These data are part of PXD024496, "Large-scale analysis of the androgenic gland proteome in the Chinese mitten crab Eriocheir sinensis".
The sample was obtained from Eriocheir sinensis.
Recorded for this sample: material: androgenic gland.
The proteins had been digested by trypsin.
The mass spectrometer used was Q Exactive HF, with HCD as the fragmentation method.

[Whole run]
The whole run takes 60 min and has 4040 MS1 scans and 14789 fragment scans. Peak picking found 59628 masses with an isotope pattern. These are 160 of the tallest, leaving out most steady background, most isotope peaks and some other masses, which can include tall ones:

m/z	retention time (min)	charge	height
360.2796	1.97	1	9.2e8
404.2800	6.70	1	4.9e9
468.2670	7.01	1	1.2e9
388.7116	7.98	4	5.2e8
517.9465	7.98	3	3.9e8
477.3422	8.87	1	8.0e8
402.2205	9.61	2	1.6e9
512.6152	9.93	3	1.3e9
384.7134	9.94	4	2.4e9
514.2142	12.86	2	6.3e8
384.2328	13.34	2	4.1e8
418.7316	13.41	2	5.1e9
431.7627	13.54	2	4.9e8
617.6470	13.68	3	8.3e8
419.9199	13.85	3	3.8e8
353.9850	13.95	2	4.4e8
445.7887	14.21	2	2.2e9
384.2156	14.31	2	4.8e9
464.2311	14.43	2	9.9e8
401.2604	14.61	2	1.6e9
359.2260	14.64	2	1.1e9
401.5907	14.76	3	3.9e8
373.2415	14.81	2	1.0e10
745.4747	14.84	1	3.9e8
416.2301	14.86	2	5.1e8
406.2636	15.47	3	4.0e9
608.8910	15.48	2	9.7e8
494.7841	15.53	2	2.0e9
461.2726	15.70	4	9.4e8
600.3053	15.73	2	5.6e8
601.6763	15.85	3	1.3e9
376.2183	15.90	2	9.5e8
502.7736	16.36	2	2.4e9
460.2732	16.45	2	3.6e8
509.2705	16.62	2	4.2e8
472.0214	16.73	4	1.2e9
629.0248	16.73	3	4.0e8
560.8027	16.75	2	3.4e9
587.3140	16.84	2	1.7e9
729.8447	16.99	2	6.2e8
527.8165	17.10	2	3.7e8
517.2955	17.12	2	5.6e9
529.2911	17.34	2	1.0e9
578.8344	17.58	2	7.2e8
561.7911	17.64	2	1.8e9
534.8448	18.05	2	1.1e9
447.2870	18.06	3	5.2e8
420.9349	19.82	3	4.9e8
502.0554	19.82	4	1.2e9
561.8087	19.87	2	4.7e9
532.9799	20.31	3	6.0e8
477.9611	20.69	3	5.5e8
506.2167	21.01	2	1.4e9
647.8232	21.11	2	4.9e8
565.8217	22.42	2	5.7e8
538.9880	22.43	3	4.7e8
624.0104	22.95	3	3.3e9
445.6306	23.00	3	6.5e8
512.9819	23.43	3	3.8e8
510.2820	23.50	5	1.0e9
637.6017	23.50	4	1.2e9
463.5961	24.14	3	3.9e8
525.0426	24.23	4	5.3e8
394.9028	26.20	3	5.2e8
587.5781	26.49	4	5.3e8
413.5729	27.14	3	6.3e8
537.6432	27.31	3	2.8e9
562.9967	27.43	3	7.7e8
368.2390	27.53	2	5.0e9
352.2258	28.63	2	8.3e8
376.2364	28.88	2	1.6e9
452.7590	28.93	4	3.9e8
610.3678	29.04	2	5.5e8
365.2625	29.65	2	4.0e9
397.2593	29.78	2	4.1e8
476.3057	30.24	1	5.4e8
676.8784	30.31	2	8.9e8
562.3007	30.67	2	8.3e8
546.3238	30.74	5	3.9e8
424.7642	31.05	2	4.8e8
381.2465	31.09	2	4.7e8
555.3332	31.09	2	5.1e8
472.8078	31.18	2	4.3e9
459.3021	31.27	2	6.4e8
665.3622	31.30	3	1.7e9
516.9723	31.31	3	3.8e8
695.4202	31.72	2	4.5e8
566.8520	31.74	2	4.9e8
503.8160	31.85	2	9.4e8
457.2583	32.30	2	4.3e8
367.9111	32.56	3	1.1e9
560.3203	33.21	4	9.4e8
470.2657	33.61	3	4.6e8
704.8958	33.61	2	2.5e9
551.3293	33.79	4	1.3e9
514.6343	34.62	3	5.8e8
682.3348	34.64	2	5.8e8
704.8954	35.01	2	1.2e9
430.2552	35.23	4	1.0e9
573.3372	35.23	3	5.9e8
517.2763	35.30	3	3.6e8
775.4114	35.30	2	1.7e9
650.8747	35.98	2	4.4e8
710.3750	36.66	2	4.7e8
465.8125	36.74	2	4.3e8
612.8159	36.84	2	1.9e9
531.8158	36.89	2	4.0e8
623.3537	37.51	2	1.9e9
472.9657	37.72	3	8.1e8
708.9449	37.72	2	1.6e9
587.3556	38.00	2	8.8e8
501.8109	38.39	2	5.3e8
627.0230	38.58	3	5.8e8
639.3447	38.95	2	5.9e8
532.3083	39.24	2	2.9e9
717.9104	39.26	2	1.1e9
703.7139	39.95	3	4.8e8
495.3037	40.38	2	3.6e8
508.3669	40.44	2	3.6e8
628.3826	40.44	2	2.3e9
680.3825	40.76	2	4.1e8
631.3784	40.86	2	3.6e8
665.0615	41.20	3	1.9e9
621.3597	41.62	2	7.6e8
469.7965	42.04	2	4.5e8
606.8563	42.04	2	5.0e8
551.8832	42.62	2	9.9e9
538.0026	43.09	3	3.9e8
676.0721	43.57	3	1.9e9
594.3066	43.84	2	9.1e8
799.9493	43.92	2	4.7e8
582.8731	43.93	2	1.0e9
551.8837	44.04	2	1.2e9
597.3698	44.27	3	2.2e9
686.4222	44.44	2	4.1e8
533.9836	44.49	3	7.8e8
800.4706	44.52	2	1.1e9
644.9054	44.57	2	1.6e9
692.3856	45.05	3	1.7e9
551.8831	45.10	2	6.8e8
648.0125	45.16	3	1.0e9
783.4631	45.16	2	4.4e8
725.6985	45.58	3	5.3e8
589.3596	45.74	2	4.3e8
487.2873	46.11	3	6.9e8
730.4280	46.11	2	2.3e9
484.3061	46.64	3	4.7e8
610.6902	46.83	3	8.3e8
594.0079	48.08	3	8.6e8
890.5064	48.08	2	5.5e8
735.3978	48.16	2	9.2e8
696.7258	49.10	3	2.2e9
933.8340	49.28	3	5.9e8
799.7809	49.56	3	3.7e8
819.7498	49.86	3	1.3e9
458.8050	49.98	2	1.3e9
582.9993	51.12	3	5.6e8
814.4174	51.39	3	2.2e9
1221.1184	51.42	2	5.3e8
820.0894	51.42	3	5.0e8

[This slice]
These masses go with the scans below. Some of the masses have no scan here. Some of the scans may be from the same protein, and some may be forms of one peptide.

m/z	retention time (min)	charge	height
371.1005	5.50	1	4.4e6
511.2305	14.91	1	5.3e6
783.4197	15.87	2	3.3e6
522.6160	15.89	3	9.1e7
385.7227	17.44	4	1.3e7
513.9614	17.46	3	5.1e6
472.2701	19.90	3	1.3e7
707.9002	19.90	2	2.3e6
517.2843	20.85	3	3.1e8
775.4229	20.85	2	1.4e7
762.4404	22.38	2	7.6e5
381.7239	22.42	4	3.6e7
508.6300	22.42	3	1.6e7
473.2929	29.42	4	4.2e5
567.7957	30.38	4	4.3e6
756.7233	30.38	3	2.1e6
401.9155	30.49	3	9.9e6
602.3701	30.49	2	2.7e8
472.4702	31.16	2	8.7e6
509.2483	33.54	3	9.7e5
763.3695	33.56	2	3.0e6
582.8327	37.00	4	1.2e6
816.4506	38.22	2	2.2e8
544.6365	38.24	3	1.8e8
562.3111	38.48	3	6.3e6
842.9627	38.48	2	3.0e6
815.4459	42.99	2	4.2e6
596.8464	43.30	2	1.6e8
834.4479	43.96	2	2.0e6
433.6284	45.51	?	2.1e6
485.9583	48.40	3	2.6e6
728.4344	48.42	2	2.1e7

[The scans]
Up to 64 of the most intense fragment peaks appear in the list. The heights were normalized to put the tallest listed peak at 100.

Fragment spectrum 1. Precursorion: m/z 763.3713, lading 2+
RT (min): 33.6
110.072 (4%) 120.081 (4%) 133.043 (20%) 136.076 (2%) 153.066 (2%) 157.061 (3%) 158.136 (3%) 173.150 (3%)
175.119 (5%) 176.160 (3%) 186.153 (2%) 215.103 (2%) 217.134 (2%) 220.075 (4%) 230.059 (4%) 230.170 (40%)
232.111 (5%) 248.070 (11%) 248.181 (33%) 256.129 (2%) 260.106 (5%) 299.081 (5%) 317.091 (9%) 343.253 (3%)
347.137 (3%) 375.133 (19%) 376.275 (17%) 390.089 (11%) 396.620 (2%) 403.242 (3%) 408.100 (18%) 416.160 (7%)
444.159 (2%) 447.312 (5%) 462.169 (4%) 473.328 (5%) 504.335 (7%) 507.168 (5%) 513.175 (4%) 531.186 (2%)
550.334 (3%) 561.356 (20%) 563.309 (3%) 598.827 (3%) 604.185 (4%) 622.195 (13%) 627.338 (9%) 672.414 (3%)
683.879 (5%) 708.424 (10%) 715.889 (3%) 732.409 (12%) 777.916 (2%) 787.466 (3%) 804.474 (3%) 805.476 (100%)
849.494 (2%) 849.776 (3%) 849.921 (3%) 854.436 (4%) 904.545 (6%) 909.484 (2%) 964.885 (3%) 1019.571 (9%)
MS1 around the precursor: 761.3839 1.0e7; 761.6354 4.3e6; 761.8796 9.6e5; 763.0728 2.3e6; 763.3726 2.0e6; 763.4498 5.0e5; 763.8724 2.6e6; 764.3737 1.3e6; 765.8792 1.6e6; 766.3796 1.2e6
Interpretation: C(cam)SC(cam)VDVPFGGAK(tmt) - 99%
Protein: glutamate dehydrogenase [NAD(P)(+)] (G3M5H4, Eriocheir sinensis)
Peaks accounted for: 376.275 y1+ +K(tmt), 447.312 y2+ +A, 504.335 y3+ +G, 561.356 y4+ +G, 708.424 y5+ +F, 805.476 y6+ +P, 403.242 y6++, 904.545 y7+ +V, 1019.571 y8+ +D, 248.070 b2+ +C(cam)S, 408.100 b3+ +C(cam), 507.168 b4+ +V, 622.195 b5+ +D, 230.059 b2-H2O+, 390.089 b3-H2O+, 604.185 b5-H2O+, 133.043 a1+, 220.075 a2+, 215.103 VD internal, 232.111 C(cam)V-CO internal, 260.106 C(cam)V internal, 347.137 SC(cam)V internal, 375.133 C(cam)VD internal, 120.081 imm(F), 230.170 intact tag

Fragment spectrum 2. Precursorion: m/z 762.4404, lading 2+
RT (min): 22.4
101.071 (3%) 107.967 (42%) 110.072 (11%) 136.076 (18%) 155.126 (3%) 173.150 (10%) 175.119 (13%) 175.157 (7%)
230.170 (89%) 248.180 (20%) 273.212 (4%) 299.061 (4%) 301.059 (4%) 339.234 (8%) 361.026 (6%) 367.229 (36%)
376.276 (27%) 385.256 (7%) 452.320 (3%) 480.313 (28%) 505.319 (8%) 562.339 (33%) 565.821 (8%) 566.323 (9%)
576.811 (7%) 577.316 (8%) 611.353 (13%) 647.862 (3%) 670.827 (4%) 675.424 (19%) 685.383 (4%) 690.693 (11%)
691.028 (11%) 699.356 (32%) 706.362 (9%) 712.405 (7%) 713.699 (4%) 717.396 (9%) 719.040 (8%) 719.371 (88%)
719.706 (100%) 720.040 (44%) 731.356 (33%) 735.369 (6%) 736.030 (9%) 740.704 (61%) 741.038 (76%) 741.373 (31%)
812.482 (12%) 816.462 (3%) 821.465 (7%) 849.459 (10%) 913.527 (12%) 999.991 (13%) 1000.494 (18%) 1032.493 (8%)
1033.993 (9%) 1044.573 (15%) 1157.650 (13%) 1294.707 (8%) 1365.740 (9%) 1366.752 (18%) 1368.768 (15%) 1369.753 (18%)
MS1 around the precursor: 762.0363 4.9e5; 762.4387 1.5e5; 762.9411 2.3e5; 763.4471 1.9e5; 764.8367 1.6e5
Interpretation: (tmt)-HLMTHLGEK(tmt) - 99%
Protein: Myosin essential light chain (I6LKT3, Eriocheir sinensis)
Peaks accounted for: 376.276 y1+ +K(tmt), 505.319 y2+ +E, 562.339 y3+ +G, 675.424 y4+ +L, 812.482 y5+ +H, 913.527 y6+ +T, 1044.573 y7+ +M, 1157.650 y8+ +L, 367.229 b1+ +(tmt)-H, 480.313 b2+ +L, 611.353 b3+ +M, 712.405 b4+ +T, 849.459 b5+ +H, 339.234 a1+, 452.320 a2+, 821.465 a5+, 110.072 imm(H), 230.170 intact tag

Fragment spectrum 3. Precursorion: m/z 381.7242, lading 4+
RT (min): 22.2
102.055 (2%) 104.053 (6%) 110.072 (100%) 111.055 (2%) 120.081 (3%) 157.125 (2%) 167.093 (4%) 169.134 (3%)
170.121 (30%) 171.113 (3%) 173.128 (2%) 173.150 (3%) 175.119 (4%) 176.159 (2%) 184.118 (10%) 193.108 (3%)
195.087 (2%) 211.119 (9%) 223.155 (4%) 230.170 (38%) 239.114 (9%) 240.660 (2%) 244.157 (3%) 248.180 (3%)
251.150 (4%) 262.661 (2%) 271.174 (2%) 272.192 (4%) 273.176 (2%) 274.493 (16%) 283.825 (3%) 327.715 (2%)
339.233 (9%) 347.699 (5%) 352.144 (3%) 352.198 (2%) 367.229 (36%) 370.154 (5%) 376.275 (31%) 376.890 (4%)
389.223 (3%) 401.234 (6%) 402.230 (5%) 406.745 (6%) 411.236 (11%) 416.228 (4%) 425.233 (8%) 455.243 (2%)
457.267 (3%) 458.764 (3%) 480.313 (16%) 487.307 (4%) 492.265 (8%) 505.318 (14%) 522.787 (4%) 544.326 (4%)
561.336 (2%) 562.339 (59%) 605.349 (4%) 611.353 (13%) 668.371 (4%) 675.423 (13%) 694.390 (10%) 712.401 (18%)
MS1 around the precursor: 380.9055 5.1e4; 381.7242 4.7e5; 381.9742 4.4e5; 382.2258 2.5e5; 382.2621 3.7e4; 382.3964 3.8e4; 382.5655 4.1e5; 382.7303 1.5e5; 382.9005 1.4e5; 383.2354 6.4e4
Same neutral mass as scan 2, at another charge and at about the same time. Recurring here: scan 2's b1+, b2+, b3+, b4+, y1+, y2+, y3+ and y4+.
Interpretation: (tmt)-HLMTHLGEK(tmt) - 99%
Protein: Myosin essential light chain (I6LKT3, Eriocheir sinensis)
Peaks accounted for: 376.275 y1+ +K(tmt), 505.318 y2+ +E, 562.339 y3+ +G, 675.423 y4+ +L, 406.745 y5++ +H, 457.267 y6++ +T, 522.787 y7++ +M, 367.229 b1+ +(tmt)-H, 184.118 b1++, 480.313 b2+ +L, 240.660 b2++, 611.353 b3+ +M, 712.401 b4+ +T, 425.233 b5++ +H, 283.825 b5+++, 487.307 y2-H2O+, 244.157 y2-H2O++, 544.326 y3-H2O+, 694.390 b4-H2O+, 347.699 b4-H2O++, 416.228 b5-H2O++, 339.233 a1+, 171.113 LG internal, 211.119 TH-CO internal, 223.155 HL-CO internal, 239.114 TH internal, 251.150 HL internal, 352.144 MTH-H2O internal, 352.198 THL internal, 370.154 MTH internal, 102.055 imm(E), 104.053 imm(M), 110.072 imm(H), 230.170 intact tag

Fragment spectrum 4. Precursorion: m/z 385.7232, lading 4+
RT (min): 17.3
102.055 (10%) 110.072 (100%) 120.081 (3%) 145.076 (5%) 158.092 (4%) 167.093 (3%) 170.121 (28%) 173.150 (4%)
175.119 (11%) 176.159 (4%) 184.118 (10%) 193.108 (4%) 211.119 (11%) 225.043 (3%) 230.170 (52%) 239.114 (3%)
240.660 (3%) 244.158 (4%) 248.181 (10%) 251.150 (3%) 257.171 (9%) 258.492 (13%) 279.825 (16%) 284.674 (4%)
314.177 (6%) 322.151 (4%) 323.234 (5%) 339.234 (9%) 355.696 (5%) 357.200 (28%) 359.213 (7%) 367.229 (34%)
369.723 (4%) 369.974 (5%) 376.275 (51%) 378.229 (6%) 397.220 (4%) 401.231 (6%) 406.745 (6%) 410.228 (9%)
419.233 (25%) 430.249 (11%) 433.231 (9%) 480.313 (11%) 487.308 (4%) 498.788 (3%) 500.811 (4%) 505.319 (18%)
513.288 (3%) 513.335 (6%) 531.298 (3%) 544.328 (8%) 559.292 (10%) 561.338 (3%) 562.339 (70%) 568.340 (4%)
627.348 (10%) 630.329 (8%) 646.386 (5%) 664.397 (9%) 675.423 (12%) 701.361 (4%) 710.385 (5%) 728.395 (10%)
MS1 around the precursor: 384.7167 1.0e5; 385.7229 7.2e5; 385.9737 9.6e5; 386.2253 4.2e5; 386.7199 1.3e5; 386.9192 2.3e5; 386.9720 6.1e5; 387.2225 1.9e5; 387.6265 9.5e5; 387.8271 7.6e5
Against scan 3, the neutral mass is about 16.00 Da heavier. The peaks in common include scan 3's b1++, b2+, b2++, y1+, y2+, y3+, y4+ and y5++. Shifted by that mass, divided by the ion's charge: that scan's b3+ to 627.348, b4+ to 728.395, b5++ to 433.231.
Interpretation: (tmt)-HLM(ox)THLGEK(tmt) - 99%
Protein: Myosin essential light chain (I6LKT3, Eriocheir sinensis)
Peaks accounted for: 376.275 y1+ +K(tmt), 505.319 y2+ +E, 562.339 y3+ +G, 675.423 y4+ +L, 406.745 y5++ +H, 367.229 b1+ +(tmt)-H, 184.118 b1++, 480.313 b2+ +L, 240.660 b2++, 627.348 b3+ +M(ox), 314.177 b3++, 728.395 b4+ +T, 433.231 b5++ +H, 487.308 y2-H2O+, 244.158 y2-H2O++, 544.328 y3-H2O+, 664.397 b4-CH4SO+, 710.385 b4-H2O+, 355.696 b4-H2O++, 339.234 a1+, 369.723 p-CH4SO++++, 211.119 TH-CO internal, 239.114 TH internal, 251.150 HL internal, 102.055 imm(E), 110.072 imm(H), 230.170 intact tag, 369.974 p-CH4SO++++ 13C

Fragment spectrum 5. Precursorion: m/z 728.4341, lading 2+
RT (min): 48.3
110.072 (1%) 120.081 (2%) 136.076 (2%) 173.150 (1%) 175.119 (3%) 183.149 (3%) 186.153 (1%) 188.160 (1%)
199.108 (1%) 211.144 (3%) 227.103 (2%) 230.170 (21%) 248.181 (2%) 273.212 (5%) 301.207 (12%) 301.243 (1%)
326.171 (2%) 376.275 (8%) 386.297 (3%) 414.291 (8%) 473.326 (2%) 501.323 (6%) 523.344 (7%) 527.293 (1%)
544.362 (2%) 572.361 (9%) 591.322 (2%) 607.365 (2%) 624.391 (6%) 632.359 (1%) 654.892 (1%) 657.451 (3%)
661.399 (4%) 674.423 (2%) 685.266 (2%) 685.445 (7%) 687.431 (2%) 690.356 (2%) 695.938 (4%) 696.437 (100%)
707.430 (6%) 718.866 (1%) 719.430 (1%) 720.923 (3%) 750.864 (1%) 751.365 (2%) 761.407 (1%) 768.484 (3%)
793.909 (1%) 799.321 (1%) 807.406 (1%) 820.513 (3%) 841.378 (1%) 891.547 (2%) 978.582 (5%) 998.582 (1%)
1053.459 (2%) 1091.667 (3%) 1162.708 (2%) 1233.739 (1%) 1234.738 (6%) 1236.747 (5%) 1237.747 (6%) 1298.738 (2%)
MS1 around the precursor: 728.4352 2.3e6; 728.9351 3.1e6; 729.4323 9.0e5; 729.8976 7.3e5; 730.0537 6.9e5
Interpretation: (tmt)-ALSALM(ox)TFK(tmt) - 99%
Protein: glutamate dehydrogenase [NAD(P)(+)] (G3M5H4, Eriocheir sinensis)
Peaks accounted for: 376.275 y1+ +K(tmt), 523.344 y2+ +F, 624.391 y3+ +T, 301.207 b1+ +(tmt)-A, 414.291 b2+ +L, 501.323 b3+ +S, 572.361 b4+ +A, 685.445 b5+ +L, 607.365 y3-NH3+, 707.430 y4-CH4SO+, 820.513 y5-CH4SO+, 891.547 y6-CH4SO+, 978.582 y7-CH4SO+, 1091.667 y8-CH4SO+, 768.484 b6-CH4SO+, 273.212 a1+, 386.297 a2+, 473.326 a3+, 544.362 a4+, 657.451 a5+, 696.437 p-CH4SO++, 719.430 p-H2O++, 120.081 imm(F), 230.170 intact tag

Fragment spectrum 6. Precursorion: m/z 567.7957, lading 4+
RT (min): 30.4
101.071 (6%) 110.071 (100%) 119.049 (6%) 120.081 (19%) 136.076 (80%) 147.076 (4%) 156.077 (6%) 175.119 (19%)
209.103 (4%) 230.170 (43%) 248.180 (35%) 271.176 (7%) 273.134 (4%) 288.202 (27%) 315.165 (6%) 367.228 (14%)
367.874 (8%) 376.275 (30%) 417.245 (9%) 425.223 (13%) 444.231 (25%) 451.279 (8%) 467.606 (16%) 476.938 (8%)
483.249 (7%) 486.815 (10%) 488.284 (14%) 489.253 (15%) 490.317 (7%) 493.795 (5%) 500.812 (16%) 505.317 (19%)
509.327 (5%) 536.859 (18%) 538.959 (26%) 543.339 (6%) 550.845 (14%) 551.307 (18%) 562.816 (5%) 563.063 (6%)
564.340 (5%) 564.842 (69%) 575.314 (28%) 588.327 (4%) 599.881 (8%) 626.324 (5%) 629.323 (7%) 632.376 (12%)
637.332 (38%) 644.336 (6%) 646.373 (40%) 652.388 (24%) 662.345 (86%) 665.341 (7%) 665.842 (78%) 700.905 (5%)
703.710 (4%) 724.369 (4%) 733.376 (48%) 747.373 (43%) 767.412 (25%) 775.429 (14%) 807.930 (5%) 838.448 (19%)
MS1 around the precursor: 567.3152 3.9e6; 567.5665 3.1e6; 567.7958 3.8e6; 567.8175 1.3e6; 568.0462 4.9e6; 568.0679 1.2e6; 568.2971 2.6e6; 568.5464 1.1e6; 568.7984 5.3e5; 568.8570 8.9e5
Interpretation: (tmt)-HFDK(tmt)DGN(deam)GYISSAELR - 95%
Protein: Myosin essential light chain (I6LKT3, Eriocheir sinensis)
Peaks accounted for: 175.119 y1+ +R, 288.202 y2+ +L, 417.245 y3+ +E, 488.284 y4+ +A, 575.314 y5+ +S, 662.345 y6+ +S, 775.429 y7+ +I, 367.228 b1+ +(tmt)-H, 629.323 b3+ +FD, 315.165 b3++, 493.795 b4++ +K(tmt), 551.307 b5++ +D, 367.874 b5+++, 637.332 b7++ +GN(deam), 425.223 b7+++, 665.842 b8++ +G, 444.231 b8+++, 747.373 b9++ +Y, 271.176 y2-NH3+, 644.336 y6-H2O+, 489.253 y9-H2O++, 110.071 imm(H), 120.081 imm(F), 136.076 imm(Y), 230.170 intact tag

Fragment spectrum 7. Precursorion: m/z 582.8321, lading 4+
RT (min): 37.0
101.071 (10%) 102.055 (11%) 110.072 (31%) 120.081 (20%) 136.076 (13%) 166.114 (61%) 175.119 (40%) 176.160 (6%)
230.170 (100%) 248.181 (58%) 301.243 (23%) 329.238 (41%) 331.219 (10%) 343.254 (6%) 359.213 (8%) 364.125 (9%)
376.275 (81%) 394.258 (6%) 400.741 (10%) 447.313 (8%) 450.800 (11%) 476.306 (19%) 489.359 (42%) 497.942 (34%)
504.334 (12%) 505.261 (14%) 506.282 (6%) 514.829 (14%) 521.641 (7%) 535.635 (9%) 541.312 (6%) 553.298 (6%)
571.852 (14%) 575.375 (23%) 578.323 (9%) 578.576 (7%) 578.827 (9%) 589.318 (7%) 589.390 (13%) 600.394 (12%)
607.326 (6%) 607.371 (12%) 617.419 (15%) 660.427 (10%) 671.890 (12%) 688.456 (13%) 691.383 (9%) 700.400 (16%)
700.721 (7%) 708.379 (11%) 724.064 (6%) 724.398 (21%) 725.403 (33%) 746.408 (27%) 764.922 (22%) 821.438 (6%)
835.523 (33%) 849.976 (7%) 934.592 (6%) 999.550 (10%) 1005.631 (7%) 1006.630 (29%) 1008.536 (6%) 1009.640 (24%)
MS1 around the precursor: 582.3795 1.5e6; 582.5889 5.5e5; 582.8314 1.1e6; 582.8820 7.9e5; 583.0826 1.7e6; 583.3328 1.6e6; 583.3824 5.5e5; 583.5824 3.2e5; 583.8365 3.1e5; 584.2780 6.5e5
Interpretation: (tmt)-EK(tmt)ALQNAEGEVAALN(deam)RR - 98%
Protein: Tropomyosin (A4URH3, Eriocheir sinensis)
Peaks accounted for: 175.119 y1+ +R, 331.219 y2+ +R, 166.114 y2++, 400.741 y7++, 359.213 b1+ +(tmt)-E, 394.258 b3++ +K(tmt)A, 450.800 b4++ +L, 514.829 b5++ +Q, 571.852 b6++ +N, 607.371 b7++ +A, 671.890 b8++ +E, 700.400 b9++ +G, 764.922 b10++ +E, 849.976 b12++ +VA, 999.550 b15++ +ALN(deam), 578.323 p-H2O++++, 578.576 p-NH3++++, 101.071 imm(Q), 102.055 imm(E), 230.170 intact tag, 578.827 p-NH3++++ 13C

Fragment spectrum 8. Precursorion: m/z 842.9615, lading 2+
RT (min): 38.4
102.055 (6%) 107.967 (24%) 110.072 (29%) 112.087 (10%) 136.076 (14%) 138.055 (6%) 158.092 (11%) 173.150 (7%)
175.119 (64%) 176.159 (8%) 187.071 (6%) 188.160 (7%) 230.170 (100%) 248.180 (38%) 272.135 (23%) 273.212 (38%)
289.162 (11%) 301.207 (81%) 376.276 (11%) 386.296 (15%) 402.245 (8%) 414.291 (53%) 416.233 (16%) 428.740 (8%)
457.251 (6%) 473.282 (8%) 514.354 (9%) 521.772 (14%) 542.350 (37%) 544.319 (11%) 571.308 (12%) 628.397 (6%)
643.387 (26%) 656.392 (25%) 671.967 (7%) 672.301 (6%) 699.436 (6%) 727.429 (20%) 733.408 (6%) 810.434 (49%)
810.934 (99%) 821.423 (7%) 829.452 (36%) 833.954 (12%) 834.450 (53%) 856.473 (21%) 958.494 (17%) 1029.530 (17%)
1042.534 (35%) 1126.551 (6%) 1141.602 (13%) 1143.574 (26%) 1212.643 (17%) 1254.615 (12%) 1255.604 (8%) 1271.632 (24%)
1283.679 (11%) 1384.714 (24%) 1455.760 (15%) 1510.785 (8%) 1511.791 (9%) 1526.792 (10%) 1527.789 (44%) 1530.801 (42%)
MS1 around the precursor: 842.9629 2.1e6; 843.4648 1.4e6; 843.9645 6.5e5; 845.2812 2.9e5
Interpretation: (tmt)-ALQNAEGEVAALNR - 99%
Protein: Tropomyosin (A4URH3, Eriocheir sinensis)
Peaks accounted for: 175.119 y1+ +R, 289.162 y2+ +N, 402.245 y3+ +L, 473.282 y4+ +A, 544.319 y5+ +A, 643.387 y6+ +V, 829.452 y8+ +GE, 958.494 y9+ +E, 1029.530 y10+ +A, 1143.574 y11+ +N, 1271.632 y12+ +Q, 1384.714 y13+ +L, 301.207 b1+ +(tmt)-A, 414.291 b2+ +L, 542.350 b3+ +Q, 656.392 b4+ +N, 727.429 b5+ +A, 856.473 b6+ +E, 1042.534 b8+ +GE, 1141.602 b9+ +V, 1212.643 b10+ +A, 1283.679 b11+ +A, 158.092 y1-NH3+, 272.135 y2-NH3+, 1126.551 y11-NH3+, 1254.615 y12-NH3+, 273.212 a1+, 386.296 a2+, 514.354 a3+, 628.397 a4+, 699.436 a5+, 833.954 p-H2O++, 834.450 p-NH3++, 187.071 EG internal, 102.055 imm(E), 112.087 imm(R-NH3), 230.170 intact tag

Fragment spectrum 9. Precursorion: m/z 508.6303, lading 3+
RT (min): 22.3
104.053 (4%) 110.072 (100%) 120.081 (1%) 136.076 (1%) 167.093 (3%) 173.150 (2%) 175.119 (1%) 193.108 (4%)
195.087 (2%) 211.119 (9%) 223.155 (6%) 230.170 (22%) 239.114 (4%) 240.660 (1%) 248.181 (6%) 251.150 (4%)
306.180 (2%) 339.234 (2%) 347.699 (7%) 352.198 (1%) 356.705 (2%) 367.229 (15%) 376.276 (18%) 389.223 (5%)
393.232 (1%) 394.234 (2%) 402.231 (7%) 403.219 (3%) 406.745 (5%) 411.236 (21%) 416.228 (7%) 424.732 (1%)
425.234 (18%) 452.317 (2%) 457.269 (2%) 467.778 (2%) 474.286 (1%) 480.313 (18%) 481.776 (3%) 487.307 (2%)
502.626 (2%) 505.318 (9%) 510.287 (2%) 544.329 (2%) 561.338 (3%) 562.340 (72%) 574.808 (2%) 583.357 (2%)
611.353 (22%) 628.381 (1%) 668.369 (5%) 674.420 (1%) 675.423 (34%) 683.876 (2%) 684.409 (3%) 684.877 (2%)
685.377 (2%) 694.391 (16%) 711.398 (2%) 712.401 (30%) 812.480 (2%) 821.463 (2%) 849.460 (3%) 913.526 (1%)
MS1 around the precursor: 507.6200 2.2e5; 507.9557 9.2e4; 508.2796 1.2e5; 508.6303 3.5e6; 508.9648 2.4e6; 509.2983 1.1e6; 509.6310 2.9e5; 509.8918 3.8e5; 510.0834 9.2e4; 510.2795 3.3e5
The same neutral mass as scan 3, at another charge and at about the same time. The peaks in common include that scan's b4+, b5++, y1+, y2+, y3+, y4+, y5++ and y6++.
Interpretation: (tmt)-HLMTHLGEK(tmt) - 99%
Protein: Myosin essential light chain (I6LKT3, Eriocheir sinensis)
Peaks accounted for: 376.276 y1+ +K(tmt), 505.318 y2+ +E, 562.340 y3+ +G, 675.423 y4+ +L, 812.480 y5+ +H, 406.745 y5++, 913.526 y6+ +T, 457.269 y6++, 367.229 b1+ +(tmt)-H, 480.313 b2+ +L, 240.660 b2++, 611.353 b3+ +M, 306.180 b3++, 712.401 b4+ +T, 356.705 b4++, 849.460 b5+ +H, 425.234 b5++, 481.776 b6++ +L, 510.287 b7++ +G, 574.808 b8++ +E, 487.307 y2-H2O+, 544.329 y3-H2O+, 694.391 b4-H2O+, 347.699 b4-H2O++, 416.228 b5-H2O++, 339.234 a1+, 452.317 a2+, 583.357 a3+, 684.409 a4+, 821.463 a5+, 502.626 p-H2O+++, 211.119 TH-CO internal, 223.155 HL-CO internal, 239.114 TH internal, 251.150 HL internal, 352.198 THL internal, 104.053 imm(M), 110.072 imm(H), 230.170 intact tag

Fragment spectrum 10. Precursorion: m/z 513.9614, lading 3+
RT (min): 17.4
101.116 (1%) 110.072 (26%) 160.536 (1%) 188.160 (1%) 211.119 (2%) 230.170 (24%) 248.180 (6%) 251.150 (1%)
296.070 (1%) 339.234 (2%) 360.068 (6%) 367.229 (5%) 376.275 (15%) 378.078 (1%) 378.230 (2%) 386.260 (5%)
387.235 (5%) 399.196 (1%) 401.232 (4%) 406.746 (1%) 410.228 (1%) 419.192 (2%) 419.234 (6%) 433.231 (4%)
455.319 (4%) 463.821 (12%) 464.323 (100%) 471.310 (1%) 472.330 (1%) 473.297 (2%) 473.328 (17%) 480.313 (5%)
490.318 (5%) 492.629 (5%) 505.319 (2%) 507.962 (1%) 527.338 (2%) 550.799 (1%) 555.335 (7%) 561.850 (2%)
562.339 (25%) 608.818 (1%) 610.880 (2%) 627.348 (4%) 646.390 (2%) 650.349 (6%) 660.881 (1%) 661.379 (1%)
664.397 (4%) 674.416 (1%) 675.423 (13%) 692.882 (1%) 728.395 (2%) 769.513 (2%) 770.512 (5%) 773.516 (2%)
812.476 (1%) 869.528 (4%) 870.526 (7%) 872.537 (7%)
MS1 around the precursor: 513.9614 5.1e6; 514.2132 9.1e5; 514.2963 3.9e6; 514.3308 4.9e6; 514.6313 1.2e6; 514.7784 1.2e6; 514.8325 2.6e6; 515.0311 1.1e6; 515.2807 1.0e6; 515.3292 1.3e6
The same neutral mass as scan 4, at another charge and at about the same time. Shared peaks include scan 4's b3+, b4+, b5++, y1+, y2+, y3+, y4+ and y5++.
Interpretation: (tmt)-HLM(ox)THLGEK(tmt) - 99%
Protein: Myosin essential light chain (I6LKT3, Eriocheir sinensis)
Peaks accounted for: 376.275 y1+ +K(tmt), 505.319 y2+ +E, 562.339 y3+ +G, 675.423 y4+ +L, 812.476 y5+ +H, 406.746 y5++, 367.229 b1+ +(tmt)-H, 480.313 b2+ +L, 627.348 b3+ +M(ox), 728.395 b4+ +T, 433.231 b5++ +H, 664.397 b4-CH4SO+, 339.234 a1+, 492.629 p-CH4SO+++, 507.962 p-H2O+++, 110.072 imm(H), 230.170 intact tag

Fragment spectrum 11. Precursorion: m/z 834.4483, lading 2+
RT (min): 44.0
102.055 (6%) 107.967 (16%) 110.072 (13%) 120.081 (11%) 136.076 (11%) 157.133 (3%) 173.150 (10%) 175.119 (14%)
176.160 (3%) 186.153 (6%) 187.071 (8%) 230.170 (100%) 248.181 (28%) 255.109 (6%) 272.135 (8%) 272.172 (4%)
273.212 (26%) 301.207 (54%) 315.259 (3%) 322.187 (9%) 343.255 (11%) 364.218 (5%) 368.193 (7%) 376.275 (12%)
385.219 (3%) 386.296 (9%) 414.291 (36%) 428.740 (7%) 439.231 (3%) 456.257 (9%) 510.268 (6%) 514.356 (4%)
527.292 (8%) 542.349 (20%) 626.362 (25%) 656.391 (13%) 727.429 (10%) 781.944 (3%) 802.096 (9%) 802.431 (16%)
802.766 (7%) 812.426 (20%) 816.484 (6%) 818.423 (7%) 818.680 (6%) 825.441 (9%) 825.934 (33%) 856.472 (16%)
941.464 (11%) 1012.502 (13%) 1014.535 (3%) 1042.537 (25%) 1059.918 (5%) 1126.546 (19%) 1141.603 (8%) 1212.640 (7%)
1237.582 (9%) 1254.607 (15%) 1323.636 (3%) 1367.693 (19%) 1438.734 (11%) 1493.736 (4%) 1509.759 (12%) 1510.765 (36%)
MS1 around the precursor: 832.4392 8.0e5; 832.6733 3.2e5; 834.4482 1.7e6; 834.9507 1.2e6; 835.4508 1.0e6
Compared with scan 8, this peptide measures about 17.03 Da lighter. Recurring here: that scan's b3+, b4+, b5+, b6+, b8+, b9+, b10+ and y1+. Shifted by that mass: that scan's y2+ to 272.135, y3+ to 385.219, y4+ to 456.257, y5+ to 527.292, y6+ to 626.362.
Interpretation: (tmt)-ALQNAEGEVAALN(-nh3)R - 75%
Protein: Tropomyosin (A4URH3, Eriocheir sinensis), if the peptide is right
Peaks accounted for: 175.119 y1+ +R, 272.135 y2+ +N(-nh3), 385.219 y3+ +L, 456.257 y4+ +A, 527.292 y5+ +A, 626.362 y6+ +V, 812.426 y8+ +GE, 941.464 y9+ +E, 1012.502 y10+ +A, 1126.546 y11+ +N, 1254.607 y12+ +Q, 1367.693 y13+ +L, 301.207 b1+ +(tmt)-A, 414.291 b2+ +L, 542.349 b3+ +Q, 656.391 b4+ +N, 727.429 b5+ +A, 856.472 b6+ +E, 1042.537 b8+ +GE, 1141.603 b9+ +V, 1212.640 b10+ +A, 255.109 y2-NH3+, 368.193 y3-NH3+, 439.231 y4-NH3+, 510.268 y5-NH3+, 1237.582 y12-NH3+, 273.212 a1+, 386.296 a2+, 514.356 a3+, 1014.535 a8+, 825.441 p-H2O++, 825.934 p-NH3++, 187.071 EG internal, 102.055 imm(E), 230.170 intact tag

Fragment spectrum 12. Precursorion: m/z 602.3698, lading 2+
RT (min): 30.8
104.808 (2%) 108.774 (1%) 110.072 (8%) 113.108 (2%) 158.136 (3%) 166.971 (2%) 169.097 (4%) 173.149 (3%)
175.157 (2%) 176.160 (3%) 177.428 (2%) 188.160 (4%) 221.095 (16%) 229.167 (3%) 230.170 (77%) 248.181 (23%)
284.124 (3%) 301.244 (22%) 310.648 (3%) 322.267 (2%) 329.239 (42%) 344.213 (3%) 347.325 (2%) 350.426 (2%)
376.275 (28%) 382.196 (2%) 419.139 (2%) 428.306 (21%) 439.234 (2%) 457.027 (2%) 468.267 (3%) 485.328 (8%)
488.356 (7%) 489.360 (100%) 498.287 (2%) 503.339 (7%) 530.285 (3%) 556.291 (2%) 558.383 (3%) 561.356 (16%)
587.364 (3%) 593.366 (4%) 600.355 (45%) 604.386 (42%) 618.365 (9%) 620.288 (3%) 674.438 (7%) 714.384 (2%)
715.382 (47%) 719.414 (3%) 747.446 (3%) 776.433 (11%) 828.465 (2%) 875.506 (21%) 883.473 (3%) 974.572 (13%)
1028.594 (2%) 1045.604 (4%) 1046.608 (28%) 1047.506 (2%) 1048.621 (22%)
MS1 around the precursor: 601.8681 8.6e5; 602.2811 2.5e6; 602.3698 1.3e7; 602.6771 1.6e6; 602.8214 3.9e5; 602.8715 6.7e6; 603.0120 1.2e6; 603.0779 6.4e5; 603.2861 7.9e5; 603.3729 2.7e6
Interpretation: (tmt)-VVGN(deam)N(deam)LK(tmt) - 99%
Protein: Tropomyosin (A4URH3, Eriocheir sinensis)
Peaks accounted for: 376.275 y1+ +K(tmt), 489.360 y2+ +L, 604.386 y3+ +N(deam), 719.414 y4+ +N(deam), 776.433 y5+ +G, 875.506 y6+ +V, 329.239 b1+ +(tmt)-V, 428.306 b2+ +V, 485.328 b3+ +G, 600.355 b4+ +N(deam), 715.382 b5+ +N(deam), 828.465 b6+ +L, 587.364 y3-NH3+, 301.244 a1+, 593.366 p-H2O++, 230.170 intact tag

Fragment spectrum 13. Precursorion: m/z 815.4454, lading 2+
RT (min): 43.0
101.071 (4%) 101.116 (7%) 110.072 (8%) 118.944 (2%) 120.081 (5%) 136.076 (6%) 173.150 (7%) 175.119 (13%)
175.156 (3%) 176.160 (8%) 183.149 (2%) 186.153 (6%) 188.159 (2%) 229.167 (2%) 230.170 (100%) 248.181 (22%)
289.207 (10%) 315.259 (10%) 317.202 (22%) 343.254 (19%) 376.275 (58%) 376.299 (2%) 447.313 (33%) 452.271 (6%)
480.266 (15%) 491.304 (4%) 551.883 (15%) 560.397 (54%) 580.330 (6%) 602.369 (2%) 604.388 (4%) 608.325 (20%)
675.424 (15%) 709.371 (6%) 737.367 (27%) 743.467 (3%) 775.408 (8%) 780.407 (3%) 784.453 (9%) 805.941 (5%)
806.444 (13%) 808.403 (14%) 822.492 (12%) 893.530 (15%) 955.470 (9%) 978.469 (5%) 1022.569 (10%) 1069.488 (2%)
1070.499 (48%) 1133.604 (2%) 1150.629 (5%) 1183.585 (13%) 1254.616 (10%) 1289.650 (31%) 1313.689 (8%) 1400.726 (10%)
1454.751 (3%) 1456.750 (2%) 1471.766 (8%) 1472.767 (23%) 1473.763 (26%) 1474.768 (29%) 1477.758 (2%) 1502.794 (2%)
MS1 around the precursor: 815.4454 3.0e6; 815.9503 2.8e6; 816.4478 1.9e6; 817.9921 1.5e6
Interpretation: (tmt)-SYQEAFDIAK(tmt) - 99%
Protein: 14-3-3 protein zeta (K7P5U0, Eriocheir sinensis)
Peaks accounted for: 376.275 y1+ +K(tmt), 447.313 y2+ +A, 560.397 y3+ +I, 675.424 y4+ +D, 822.492 y5+ +F, 893.530 y6+ +A, 1022.569 y7+ +E, 1150.629 y8+ +Q, 1313.689 y9+ +Y, 317.202 b1+ +(tmt)-S, 480.266 b2+ +Y, 608.325 b3+ +Q, 737.367 b4+ +E, 808.403 b5+ +A, 955.470 b6+ +F, 1070.499 b7+ +D, 1183.585 b8+ +I, 1254.616 b9+ +A, 1133.604 y8-NH3+, 289.207 a1+, 452.271 a2+, 580.330 a3+, 709.371 a4+, 780.407 a5+, 806.444 p-H2O++, 101.071 imm(Q), 120.081 imm(F), 136.076 imm(Y), 230.170 intact tag

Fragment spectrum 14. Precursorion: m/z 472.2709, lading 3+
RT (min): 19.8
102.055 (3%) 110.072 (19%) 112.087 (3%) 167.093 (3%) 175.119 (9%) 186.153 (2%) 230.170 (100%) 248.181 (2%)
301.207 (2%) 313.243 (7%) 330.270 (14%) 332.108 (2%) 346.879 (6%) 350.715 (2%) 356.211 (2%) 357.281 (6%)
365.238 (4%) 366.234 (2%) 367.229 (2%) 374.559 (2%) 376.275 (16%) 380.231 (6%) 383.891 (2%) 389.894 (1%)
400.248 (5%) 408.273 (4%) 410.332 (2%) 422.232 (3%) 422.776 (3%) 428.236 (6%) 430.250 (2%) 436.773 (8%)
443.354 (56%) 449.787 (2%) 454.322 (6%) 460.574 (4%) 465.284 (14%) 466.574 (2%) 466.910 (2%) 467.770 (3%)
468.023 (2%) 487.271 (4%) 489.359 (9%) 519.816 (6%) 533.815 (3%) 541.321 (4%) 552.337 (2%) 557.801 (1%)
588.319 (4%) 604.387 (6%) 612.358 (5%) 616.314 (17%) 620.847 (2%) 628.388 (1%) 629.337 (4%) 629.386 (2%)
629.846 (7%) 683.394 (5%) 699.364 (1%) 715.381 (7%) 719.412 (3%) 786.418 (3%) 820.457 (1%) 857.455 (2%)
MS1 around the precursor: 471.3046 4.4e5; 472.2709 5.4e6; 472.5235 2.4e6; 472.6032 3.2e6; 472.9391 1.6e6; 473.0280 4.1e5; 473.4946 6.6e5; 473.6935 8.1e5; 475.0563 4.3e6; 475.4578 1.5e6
Interpretation: (tmt)-AEGEVAALNRR - 99%
Protein: Tropomyosin (A4URH3, Eriocheir sinensis)
Peaks accounted for: 175.119 y1+ +R, 629.386 y5+, 350.715 y6++ +A, 400.248 y7++ +V, 557.801 y10++ +EGE, 301.207 b1+ +(tmt)-A, 430.250 b2+ +E, 487.271 b3+ +G, 616.314 b4+ +E, 715.381 b5+ +V, 786.418 b6+ +A, 857.455 b7+ +A, 620.847 b10++ +LNR, 428.236 y3-NH3+, 541.321 y4-NH3+, 612.358 y5-NH3+, 683.394 y6-NH3+, 588.319 a4+, 102.055 imm(E), 112.087 imm(R-NH3), 230.170 intact tag

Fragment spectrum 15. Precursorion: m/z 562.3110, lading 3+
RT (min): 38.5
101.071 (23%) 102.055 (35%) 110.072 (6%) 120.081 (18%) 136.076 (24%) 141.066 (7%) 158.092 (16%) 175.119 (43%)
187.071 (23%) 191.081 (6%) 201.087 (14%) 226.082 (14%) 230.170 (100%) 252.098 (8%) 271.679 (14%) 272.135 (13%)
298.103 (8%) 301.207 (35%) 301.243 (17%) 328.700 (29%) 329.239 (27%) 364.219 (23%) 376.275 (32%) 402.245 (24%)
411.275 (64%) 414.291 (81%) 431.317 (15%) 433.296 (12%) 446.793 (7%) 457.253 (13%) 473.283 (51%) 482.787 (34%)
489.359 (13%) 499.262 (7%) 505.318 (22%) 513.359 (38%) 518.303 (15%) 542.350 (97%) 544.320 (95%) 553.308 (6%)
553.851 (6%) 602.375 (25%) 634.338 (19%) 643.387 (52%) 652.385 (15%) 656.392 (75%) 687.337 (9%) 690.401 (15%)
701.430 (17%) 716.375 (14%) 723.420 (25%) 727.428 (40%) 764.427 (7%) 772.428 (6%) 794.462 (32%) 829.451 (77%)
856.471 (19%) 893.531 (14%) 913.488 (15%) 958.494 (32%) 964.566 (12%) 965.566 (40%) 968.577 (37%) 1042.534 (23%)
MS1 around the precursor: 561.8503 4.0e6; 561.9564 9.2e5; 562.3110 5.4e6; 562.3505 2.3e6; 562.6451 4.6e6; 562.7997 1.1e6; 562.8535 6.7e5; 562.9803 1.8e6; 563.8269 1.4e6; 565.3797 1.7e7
The same neutral mass as scan 8, in a different charge state and at about the same time. The peaks in common include that scan's b8+, y1+, y3+, y4+, y5+, y6+, y8+ and y9+.
Interpretation: (tmt)-ALQNAEGEVAALNR - 99%
Protein: Tropomyosin (A4URH3, Eriocheir sinensis)
Peaks accounted for: 175.119 y1+ +R, 402.245 y3+ +LN, 473.283 y4+ +A, 544.320 y5+ +A, 643.387 y6+ +V, 772.428 y7+ +E, 829.451 y8+ +G, 958.494 y9+ +E, 301.207 b1+ +(tmt)-A, 414.291 b2+ +L, 542.350 b3+ +Q, 656.392 b4+ +N, 727.428 b5+ +A, 856.471 b6+ +E, 913.488 b7+ +G, 1042.534 b8+ +E, 158.092 y1-NH3+, 272.135 y2-NH3+, 187.071 EG internal, 201.087 AE internal, 101.071 imm(Q), 102.055 imm(E), 230.170 intact tag

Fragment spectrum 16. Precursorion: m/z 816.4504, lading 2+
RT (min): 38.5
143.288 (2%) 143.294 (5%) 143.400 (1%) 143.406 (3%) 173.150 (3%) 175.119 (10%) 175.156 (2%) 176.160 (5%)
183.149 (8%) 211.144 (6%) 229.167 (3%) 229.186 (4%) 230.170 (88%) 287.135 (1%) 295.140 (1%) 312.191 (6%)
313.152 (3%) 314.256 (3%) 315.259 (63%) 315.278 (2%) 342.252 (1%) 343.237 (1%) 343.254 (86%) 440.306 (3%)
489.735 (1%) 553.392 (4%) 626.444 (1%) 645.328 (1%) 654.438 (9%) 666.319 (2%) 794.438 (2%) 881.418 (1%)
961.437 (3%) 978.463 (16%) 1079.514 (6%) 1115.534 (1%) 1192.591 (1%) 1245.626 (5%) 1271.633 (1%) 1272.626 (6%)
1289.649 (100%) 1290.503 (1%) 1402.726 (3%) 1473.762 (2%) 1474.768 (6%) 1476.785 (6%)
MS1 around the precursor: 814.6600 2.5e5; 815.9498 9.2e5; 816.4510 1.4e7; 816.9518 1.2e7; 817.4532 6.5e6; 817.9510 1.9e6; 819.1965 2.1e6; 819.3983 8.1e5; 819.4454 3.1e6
Interpretation: (tmt)-IPITPSQSFQER - 99%
Protein: glutamate dehydrogenase [NAD(P)(+)] (G3M5H4, Eriocheir sinensis)
Peaks accounted for: 175.119 y1+ +R, 666.319 y5+, 881.418 y7+ +SQ, 978.463 y8+ +P, 489.735 y8++, 1079.514 y9+ +T, 1192.591 y10+ +I, 1289.649 y11+ +P, 645.328 y11++, 343.254 b1+ +(tmt)-I, 440.306 b2+ +P, 553.392 b3+ +I, 654.438 b4+ +T, 287.135 y2-NH3+, 961.437 y8-NH3+, 1271.633 y11-H2O+, 1272.626 y11-NH3+, 315.259 a1+, 626.444 a4+, 183.149 PI-CO internal, 211.144 PI internal, 295.140 PSQ-H2O internal, 312.191 PIT internal, 313.152 PSQ internal, 230.170 intact tag

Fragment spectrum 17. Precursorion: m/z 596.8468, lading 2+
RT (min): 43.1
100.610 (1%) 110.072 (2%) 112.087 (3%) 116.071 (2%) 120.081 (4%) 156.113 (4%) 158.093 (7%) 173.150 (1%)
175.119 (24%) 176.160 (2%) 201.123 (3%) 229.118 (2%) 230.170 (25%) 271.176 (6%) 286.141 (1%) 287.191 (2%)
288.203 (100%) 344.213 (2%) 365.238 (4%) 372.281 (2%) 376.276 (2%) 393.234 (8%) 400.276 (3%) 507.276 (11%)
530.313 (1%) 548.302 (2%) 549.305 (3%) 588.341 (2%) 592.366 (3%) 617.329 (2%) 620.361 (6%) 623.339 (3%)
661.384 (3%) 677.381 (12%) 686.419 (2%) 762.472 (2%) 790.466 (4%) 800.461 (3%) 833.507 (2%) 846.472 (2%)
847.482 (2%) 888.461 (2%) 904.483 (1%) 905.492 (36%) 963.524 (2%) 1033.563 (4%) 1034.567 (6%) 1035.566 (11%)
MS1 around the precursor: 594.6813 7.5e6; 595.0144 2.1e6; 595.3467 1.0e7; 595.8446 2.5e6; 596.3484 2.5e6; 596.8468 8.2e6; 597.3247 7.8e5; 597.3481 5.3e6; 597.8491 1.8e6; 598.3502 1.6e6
Interpretation: (tmt)-YNLGIDLR - 99%
Protein: glutamate dehydrogenase [NAD(P)(+)] (G3M5H4, Eriocheir sinensis)
Peaks accounted for: 175.119 y1+ +R, 288.203 y2+ +L, 686.419 y6+, 800.461 y7+ +N, 393.234 b1+ +(tmt)-Y, 507.276 b2+ +N, 620.361 b3+ +L, 677.381 b4+ +G, 790.466 b5+ +I, 905.492 b6+ +D, 158.093 y1-NH3+, 271.176 y2-NH3+, 888.461 b6-NH3+, 365.238 a1+, 592.366 a3+, 762.472 a5+, 201.123 ID-CO internal, 229.118 ID internal, 286.141 GID internal, 112.087 imm(R-NH3), 230.170 intact tag

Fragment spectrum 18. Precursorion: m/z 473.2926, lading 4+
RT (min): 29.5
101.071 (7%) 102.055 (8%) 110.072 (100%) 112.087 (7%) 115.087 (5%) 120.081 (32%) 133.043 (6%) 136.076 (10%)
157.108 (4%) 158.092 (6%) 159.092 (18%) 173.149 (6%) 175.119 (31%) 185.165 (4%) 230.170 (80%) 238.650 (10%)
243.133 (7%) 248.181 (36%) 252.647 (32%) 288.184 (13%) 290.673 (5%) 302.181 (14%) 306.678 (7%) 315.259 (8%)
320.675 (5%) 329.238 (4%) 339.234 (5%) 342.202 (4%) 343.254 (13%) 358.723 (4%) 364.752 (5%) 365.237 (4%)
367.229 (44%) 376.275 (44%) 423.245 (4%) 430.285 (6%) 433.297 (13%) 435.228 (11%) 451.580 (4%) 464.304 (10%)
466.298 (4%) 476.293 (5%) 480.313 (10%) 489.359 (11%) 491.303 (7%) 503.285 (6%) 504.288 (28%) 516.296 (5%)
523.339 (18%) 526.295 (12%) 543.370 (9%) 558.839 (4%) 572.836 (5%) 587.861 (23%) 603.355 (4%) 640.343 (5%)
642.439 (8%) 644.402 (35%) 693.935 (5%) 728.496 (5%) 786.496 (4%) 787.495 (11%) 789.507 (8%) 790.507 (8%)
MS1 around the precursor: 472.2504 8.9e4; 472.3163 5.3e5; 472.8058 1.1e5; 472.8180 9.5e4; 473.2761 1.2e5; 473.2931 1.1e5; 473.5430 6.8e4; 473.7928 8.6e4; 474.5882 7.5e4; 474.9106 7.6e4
Interpretation: (tmt)-HHVLEVAFPVK(tmt)R - 99%
Protein: glutamate dehydrogenase [NAD(P)(+)] (G3M5H4, Eriocheir sinensis)
Peaks accounted for: 175.119 y1+ +R, 728.496 y4+ +PVK(tmt), 364.752 y4++, 523.339 y7++ +VAF, 587.861 y8++ +E, 644.402 y9++ +L, 693.935 y10++ +V, 367.229 b1+ +(tmt)-H, 504.288 b2+ +H, 252.647 b2++, 603.355 b3+ +V, 302.181 b3++, 358.723 b4++ +L, 423.245 b5++ +E, 157.108 y1-H2O+, 158.092 y1-NH3+, 339.234 a1+, 476.293 a2+, 243.133 LE internal, 342.202 VLE internal, 102.055 imm(E), 110.072 imm(H), 112.087 imm(R-NH3), 120.081 imm(F), 230.170 intact tag

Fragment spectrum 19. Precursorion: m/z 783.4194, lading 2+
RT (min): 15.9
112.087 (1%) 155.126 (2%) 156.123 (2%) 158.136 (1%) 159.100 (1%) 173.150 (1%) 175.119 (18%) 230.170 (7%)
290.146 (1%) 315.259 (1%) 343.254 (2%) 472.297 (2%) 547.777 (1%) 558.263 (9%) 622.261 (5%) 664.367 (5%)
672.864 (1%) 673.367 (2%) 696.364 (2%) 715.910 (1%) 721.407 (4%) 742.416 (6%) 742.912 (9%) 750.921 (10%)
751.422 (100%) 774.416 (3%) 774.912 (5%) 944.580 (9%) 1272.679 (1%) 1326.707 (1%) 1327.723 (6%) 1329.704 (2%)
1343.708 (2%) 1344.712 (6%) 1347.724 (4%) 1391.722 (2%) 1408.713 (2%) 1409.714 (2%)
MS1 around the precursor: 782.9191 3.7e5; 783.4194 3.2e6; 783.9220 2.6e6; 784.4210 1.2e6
Interpretation: (tmt)-LEK(tmt)DNAM(ox)DR - 99%
Protein: Tropomyosin (A4URH3, Eriocheir sinensis)
Peaks accounted for: 175.119 y1+ +R, 290.146 y2+ +D, 622.261 y5+ +NAM(ox), 547.777 y7++ +K(tmt)D, 343.254 b1+ +(tmt)-L, 472.297 b2+ +E, 944.580 b4+ +K(tmt)D, 1391.722 b8+, 696.364 b8++, 558.263 y5-CH4SO+, 1327.723 b8-CH4SO+, 315.259 a1+, 751.422 p-CH4SO++, 774.416 p-H2O++, 774.912 p-NH3++, 112.087 imm(R-NH3), 230.170 intact tag

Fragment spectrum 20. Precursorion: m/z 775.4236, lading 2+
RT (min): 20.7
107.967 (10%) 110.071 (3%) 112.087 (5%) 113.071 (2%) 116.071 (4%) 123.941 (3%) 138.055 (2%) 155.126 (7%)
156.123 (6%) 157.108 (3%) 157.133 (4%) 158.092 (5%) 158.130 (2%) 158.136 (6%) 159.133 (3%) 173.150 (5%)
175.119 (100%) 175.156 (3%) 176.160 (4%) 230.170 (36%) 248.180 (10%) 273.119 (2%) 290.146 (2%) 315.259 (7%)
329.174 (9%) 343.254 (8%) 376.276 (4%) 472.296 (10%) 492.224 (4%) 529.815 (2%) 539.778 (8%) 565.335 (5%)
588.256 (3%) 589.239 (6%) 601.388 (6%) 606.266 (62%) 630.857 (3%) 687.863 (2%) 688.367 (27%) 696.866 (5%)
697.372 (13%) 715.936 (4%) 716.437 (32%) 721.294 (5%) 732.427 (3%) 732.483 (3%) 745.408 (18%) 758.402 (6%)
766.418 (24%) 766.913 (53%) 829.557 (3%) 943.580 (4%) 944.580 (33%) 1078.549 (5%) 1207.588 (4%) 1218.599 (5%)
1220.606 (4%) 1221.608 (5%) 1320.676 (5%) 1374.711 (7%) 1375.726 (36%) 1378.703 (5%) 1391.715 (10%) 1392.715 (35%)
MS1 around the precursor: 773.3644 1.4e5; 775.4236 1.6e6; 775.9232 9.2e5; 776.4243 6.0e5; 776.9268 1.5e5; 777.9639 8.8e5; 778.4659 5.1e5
Relative to scan 19, the neutral mass is about 15.99 Da lighter. Recurring here: scan 19's b1+, b2+, b4+, y1+ and y2+. Shifted by that mass, divided by the ion's charge: that scan's b8+ to 1375.726, b8++ to 688.367, y5+ to 606.266, y7++ to 539.778.
Interpretation: (tmt)-LEK(tmt)DNAMDR - 99%
Protein: Tropomyosin (A4URH3, Eriocheir sinensis)
Peaks accounted for: 175.119 y1+ +R, 290.146 y2+ +D, 492.224 y4+ +AM, 606.266 y5+ +N, 721.294 y6+ +D, 1078.549 y7+ +K(tmt), 539.778 y7++, 1207.588 y8+ +E, 343.254 b1+ +(tmt)-L, 472.296 b2+ +E, 829.557 b3+ +K(tmt), 944.580 b4+ +D, 529.815 b5++ +N, 565.335 b6++ +A, 630.857 b7++ +M, 1375.726 b8+ +D, 688.367 b8++, 157.108 y1-H2O+, 158.092 y1-NH3+, 273.119 y2-NH3+, 588.256 y5-H2O+, 589.239 y5-NH3+, 315.259 a1+, 766.418 p-H2O++, 766.913 p-NH3++, 112.087 imm(R-NH3), 230.170 intact tag

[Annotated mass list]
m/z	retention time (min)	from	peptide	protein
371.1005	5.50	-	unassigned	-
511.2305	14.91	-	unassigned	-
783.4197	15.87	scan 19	(tmt)-LEK(tmt)DNAM(ox)DR	Tropomyosin (A4URH3)
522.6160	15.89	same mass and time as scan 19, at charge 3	(tmt)-LEK(tmt)DNAM(ox)DR	Tropomyosin (A4URH3)
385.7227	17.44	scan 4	(tmt)-HLM(ox)THLGEK(tmt)	Myosin essential light chain (I6LKT3)
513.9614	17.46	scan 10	(tmt)-HLM(ox)THLGEK(tmt)	Myosin essential light chain (I6LKT3)
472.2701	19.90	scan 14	(tmt)-AEGEVAALNRR	Tropomyosin (A4URH3)
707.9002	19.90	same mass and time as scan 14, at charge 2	(tmt)-AEGEVAALNRR	Tropomyosin (A4URH3)
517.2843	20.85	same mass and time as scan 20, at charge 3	(tmt)-LEK(tmt)DNAMDR	Tropomyosin (A4URH3)
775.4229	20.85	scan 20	(tmt)-LEK(tmt)DNAMDR	Tropomyosin (A4URH3)
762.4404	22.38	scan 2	(tmt)-HLMTHLGEK(tmt)	Myosin essential light chain (I6LKT3)
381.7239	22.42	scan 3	(tmt)-HLMTHLGEK(tmt)	Myosin essential light chain (I6LKT3)
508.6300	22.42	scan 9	(tmt)-HLMTHLGEK(tmt)	Myosin essential light chain (I6LKT3)
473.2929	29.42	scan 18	(tmt)-HHVLEVAFPVK(tmt)R	glutamate dehydrogenase [NAD(P)(+)] (G3M5H4)
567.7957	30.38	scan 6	(tmt)-HFDK(tmt)DGN(deam)GYISSAELR	Myosin essential light chain (I6LKT3)
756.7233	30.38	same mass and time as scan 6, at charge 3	(tmt)-HFDK(tmt)DGN(deam)GYISSAELR	Myosin essential light chain (I6LKT3)
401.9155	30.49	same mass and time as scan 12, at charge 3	(tmt)-VVGN(deam)N(deam)LK(tmt)	Tropomyosin (A4URH3)
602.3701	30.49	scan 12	(tmt)-VVGN(deam)N(deam)LK(tmt)	Tropomyosin (A4URH3)
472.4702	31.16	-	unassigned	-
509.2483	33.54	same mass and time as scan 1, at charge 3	C(cam)SC(cam)VDVPFGGAK(tmt)	glutamate dehydrogenase [NAD(P)(+)] (G3M5H4)
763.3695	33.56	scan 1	C(cam)SC(cam)VDVPFGGAK(tmt)	glutamate dehydrogenase [NAD(P)(+)] (G3M5H4)
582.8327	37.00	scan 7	(tmt)-EK(tmt)ALQNAEGEVAALN(deam)RR	Tropomyosin (A4URH3)
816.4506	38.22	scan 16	(tmt)-IPITPSQSFQER	glutamate dehydrogenase [NAD(P)(+)] (G3M5H4)
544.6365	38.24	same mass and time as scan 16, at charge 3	(tmt)-IPITPSQSFQER	glutamate dehydrogenase [NAD(P)(+)] (G3M5H4)
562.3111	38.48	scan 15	(tmt)-ALQNAEGEVAALNR	Tropomyosin (A4URH3)
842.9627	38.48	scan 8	(tmt)-ALQNAEGEVAALNR	Tropomyosin (A4URH3)
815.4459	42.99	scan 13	(tmt)-SYQEAFDIAK(tmt)	14-3-3 protein zeta (K7P5U0)
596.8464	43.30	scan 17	(tmt)-YNLGIDLR	glutamate dehydrogenase [NAD(P)(+)] (G3M5H4)
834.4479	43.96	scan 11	(tmt)-ALQNAEGEVAALN(-nh3)R (uncertain)	Tropomyosin (A4URH3), if the peptide is right
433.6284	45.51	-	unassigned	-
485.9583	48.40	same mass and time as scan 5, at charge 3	(tmt)-ALSALM(ox)TFK(tmt)	glutamate dehydrogenase [NAD(P)(+)] (G3M5H4)
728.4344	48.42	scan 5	(tmt)-ALSALM(ox)TFK(tmt)	glutamate dehydrogenase [NAD(P)(+)] (G3M5H4)

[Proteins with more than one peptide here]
- Scans 1, 5, 16, 17 and 18: 5 peptides of glutamate dehydrogenase [NAD(P)(+)] (G3M5H4, Eriocheir sinensis). These scans cover residues 118-129, 168-188, 491-502 and 534-541 of its 564 residues.
- Scans 2, 3, 4, 6, 9 and 10: 2 peptides of Myosin essential light chain (I6LKT3, Eriocheir sinensis). These scans cover residues 91-115 of its 147 residues.
- Scans 7, 8, 12, 14, 15, 19 and 20: 5 peptides of Tropomyosin (A4URH3, Eriocheir sinensis). These scans cover residues 13-21, 75-91 and 199-205 of its 284 residues. Scan 11 may belong here too.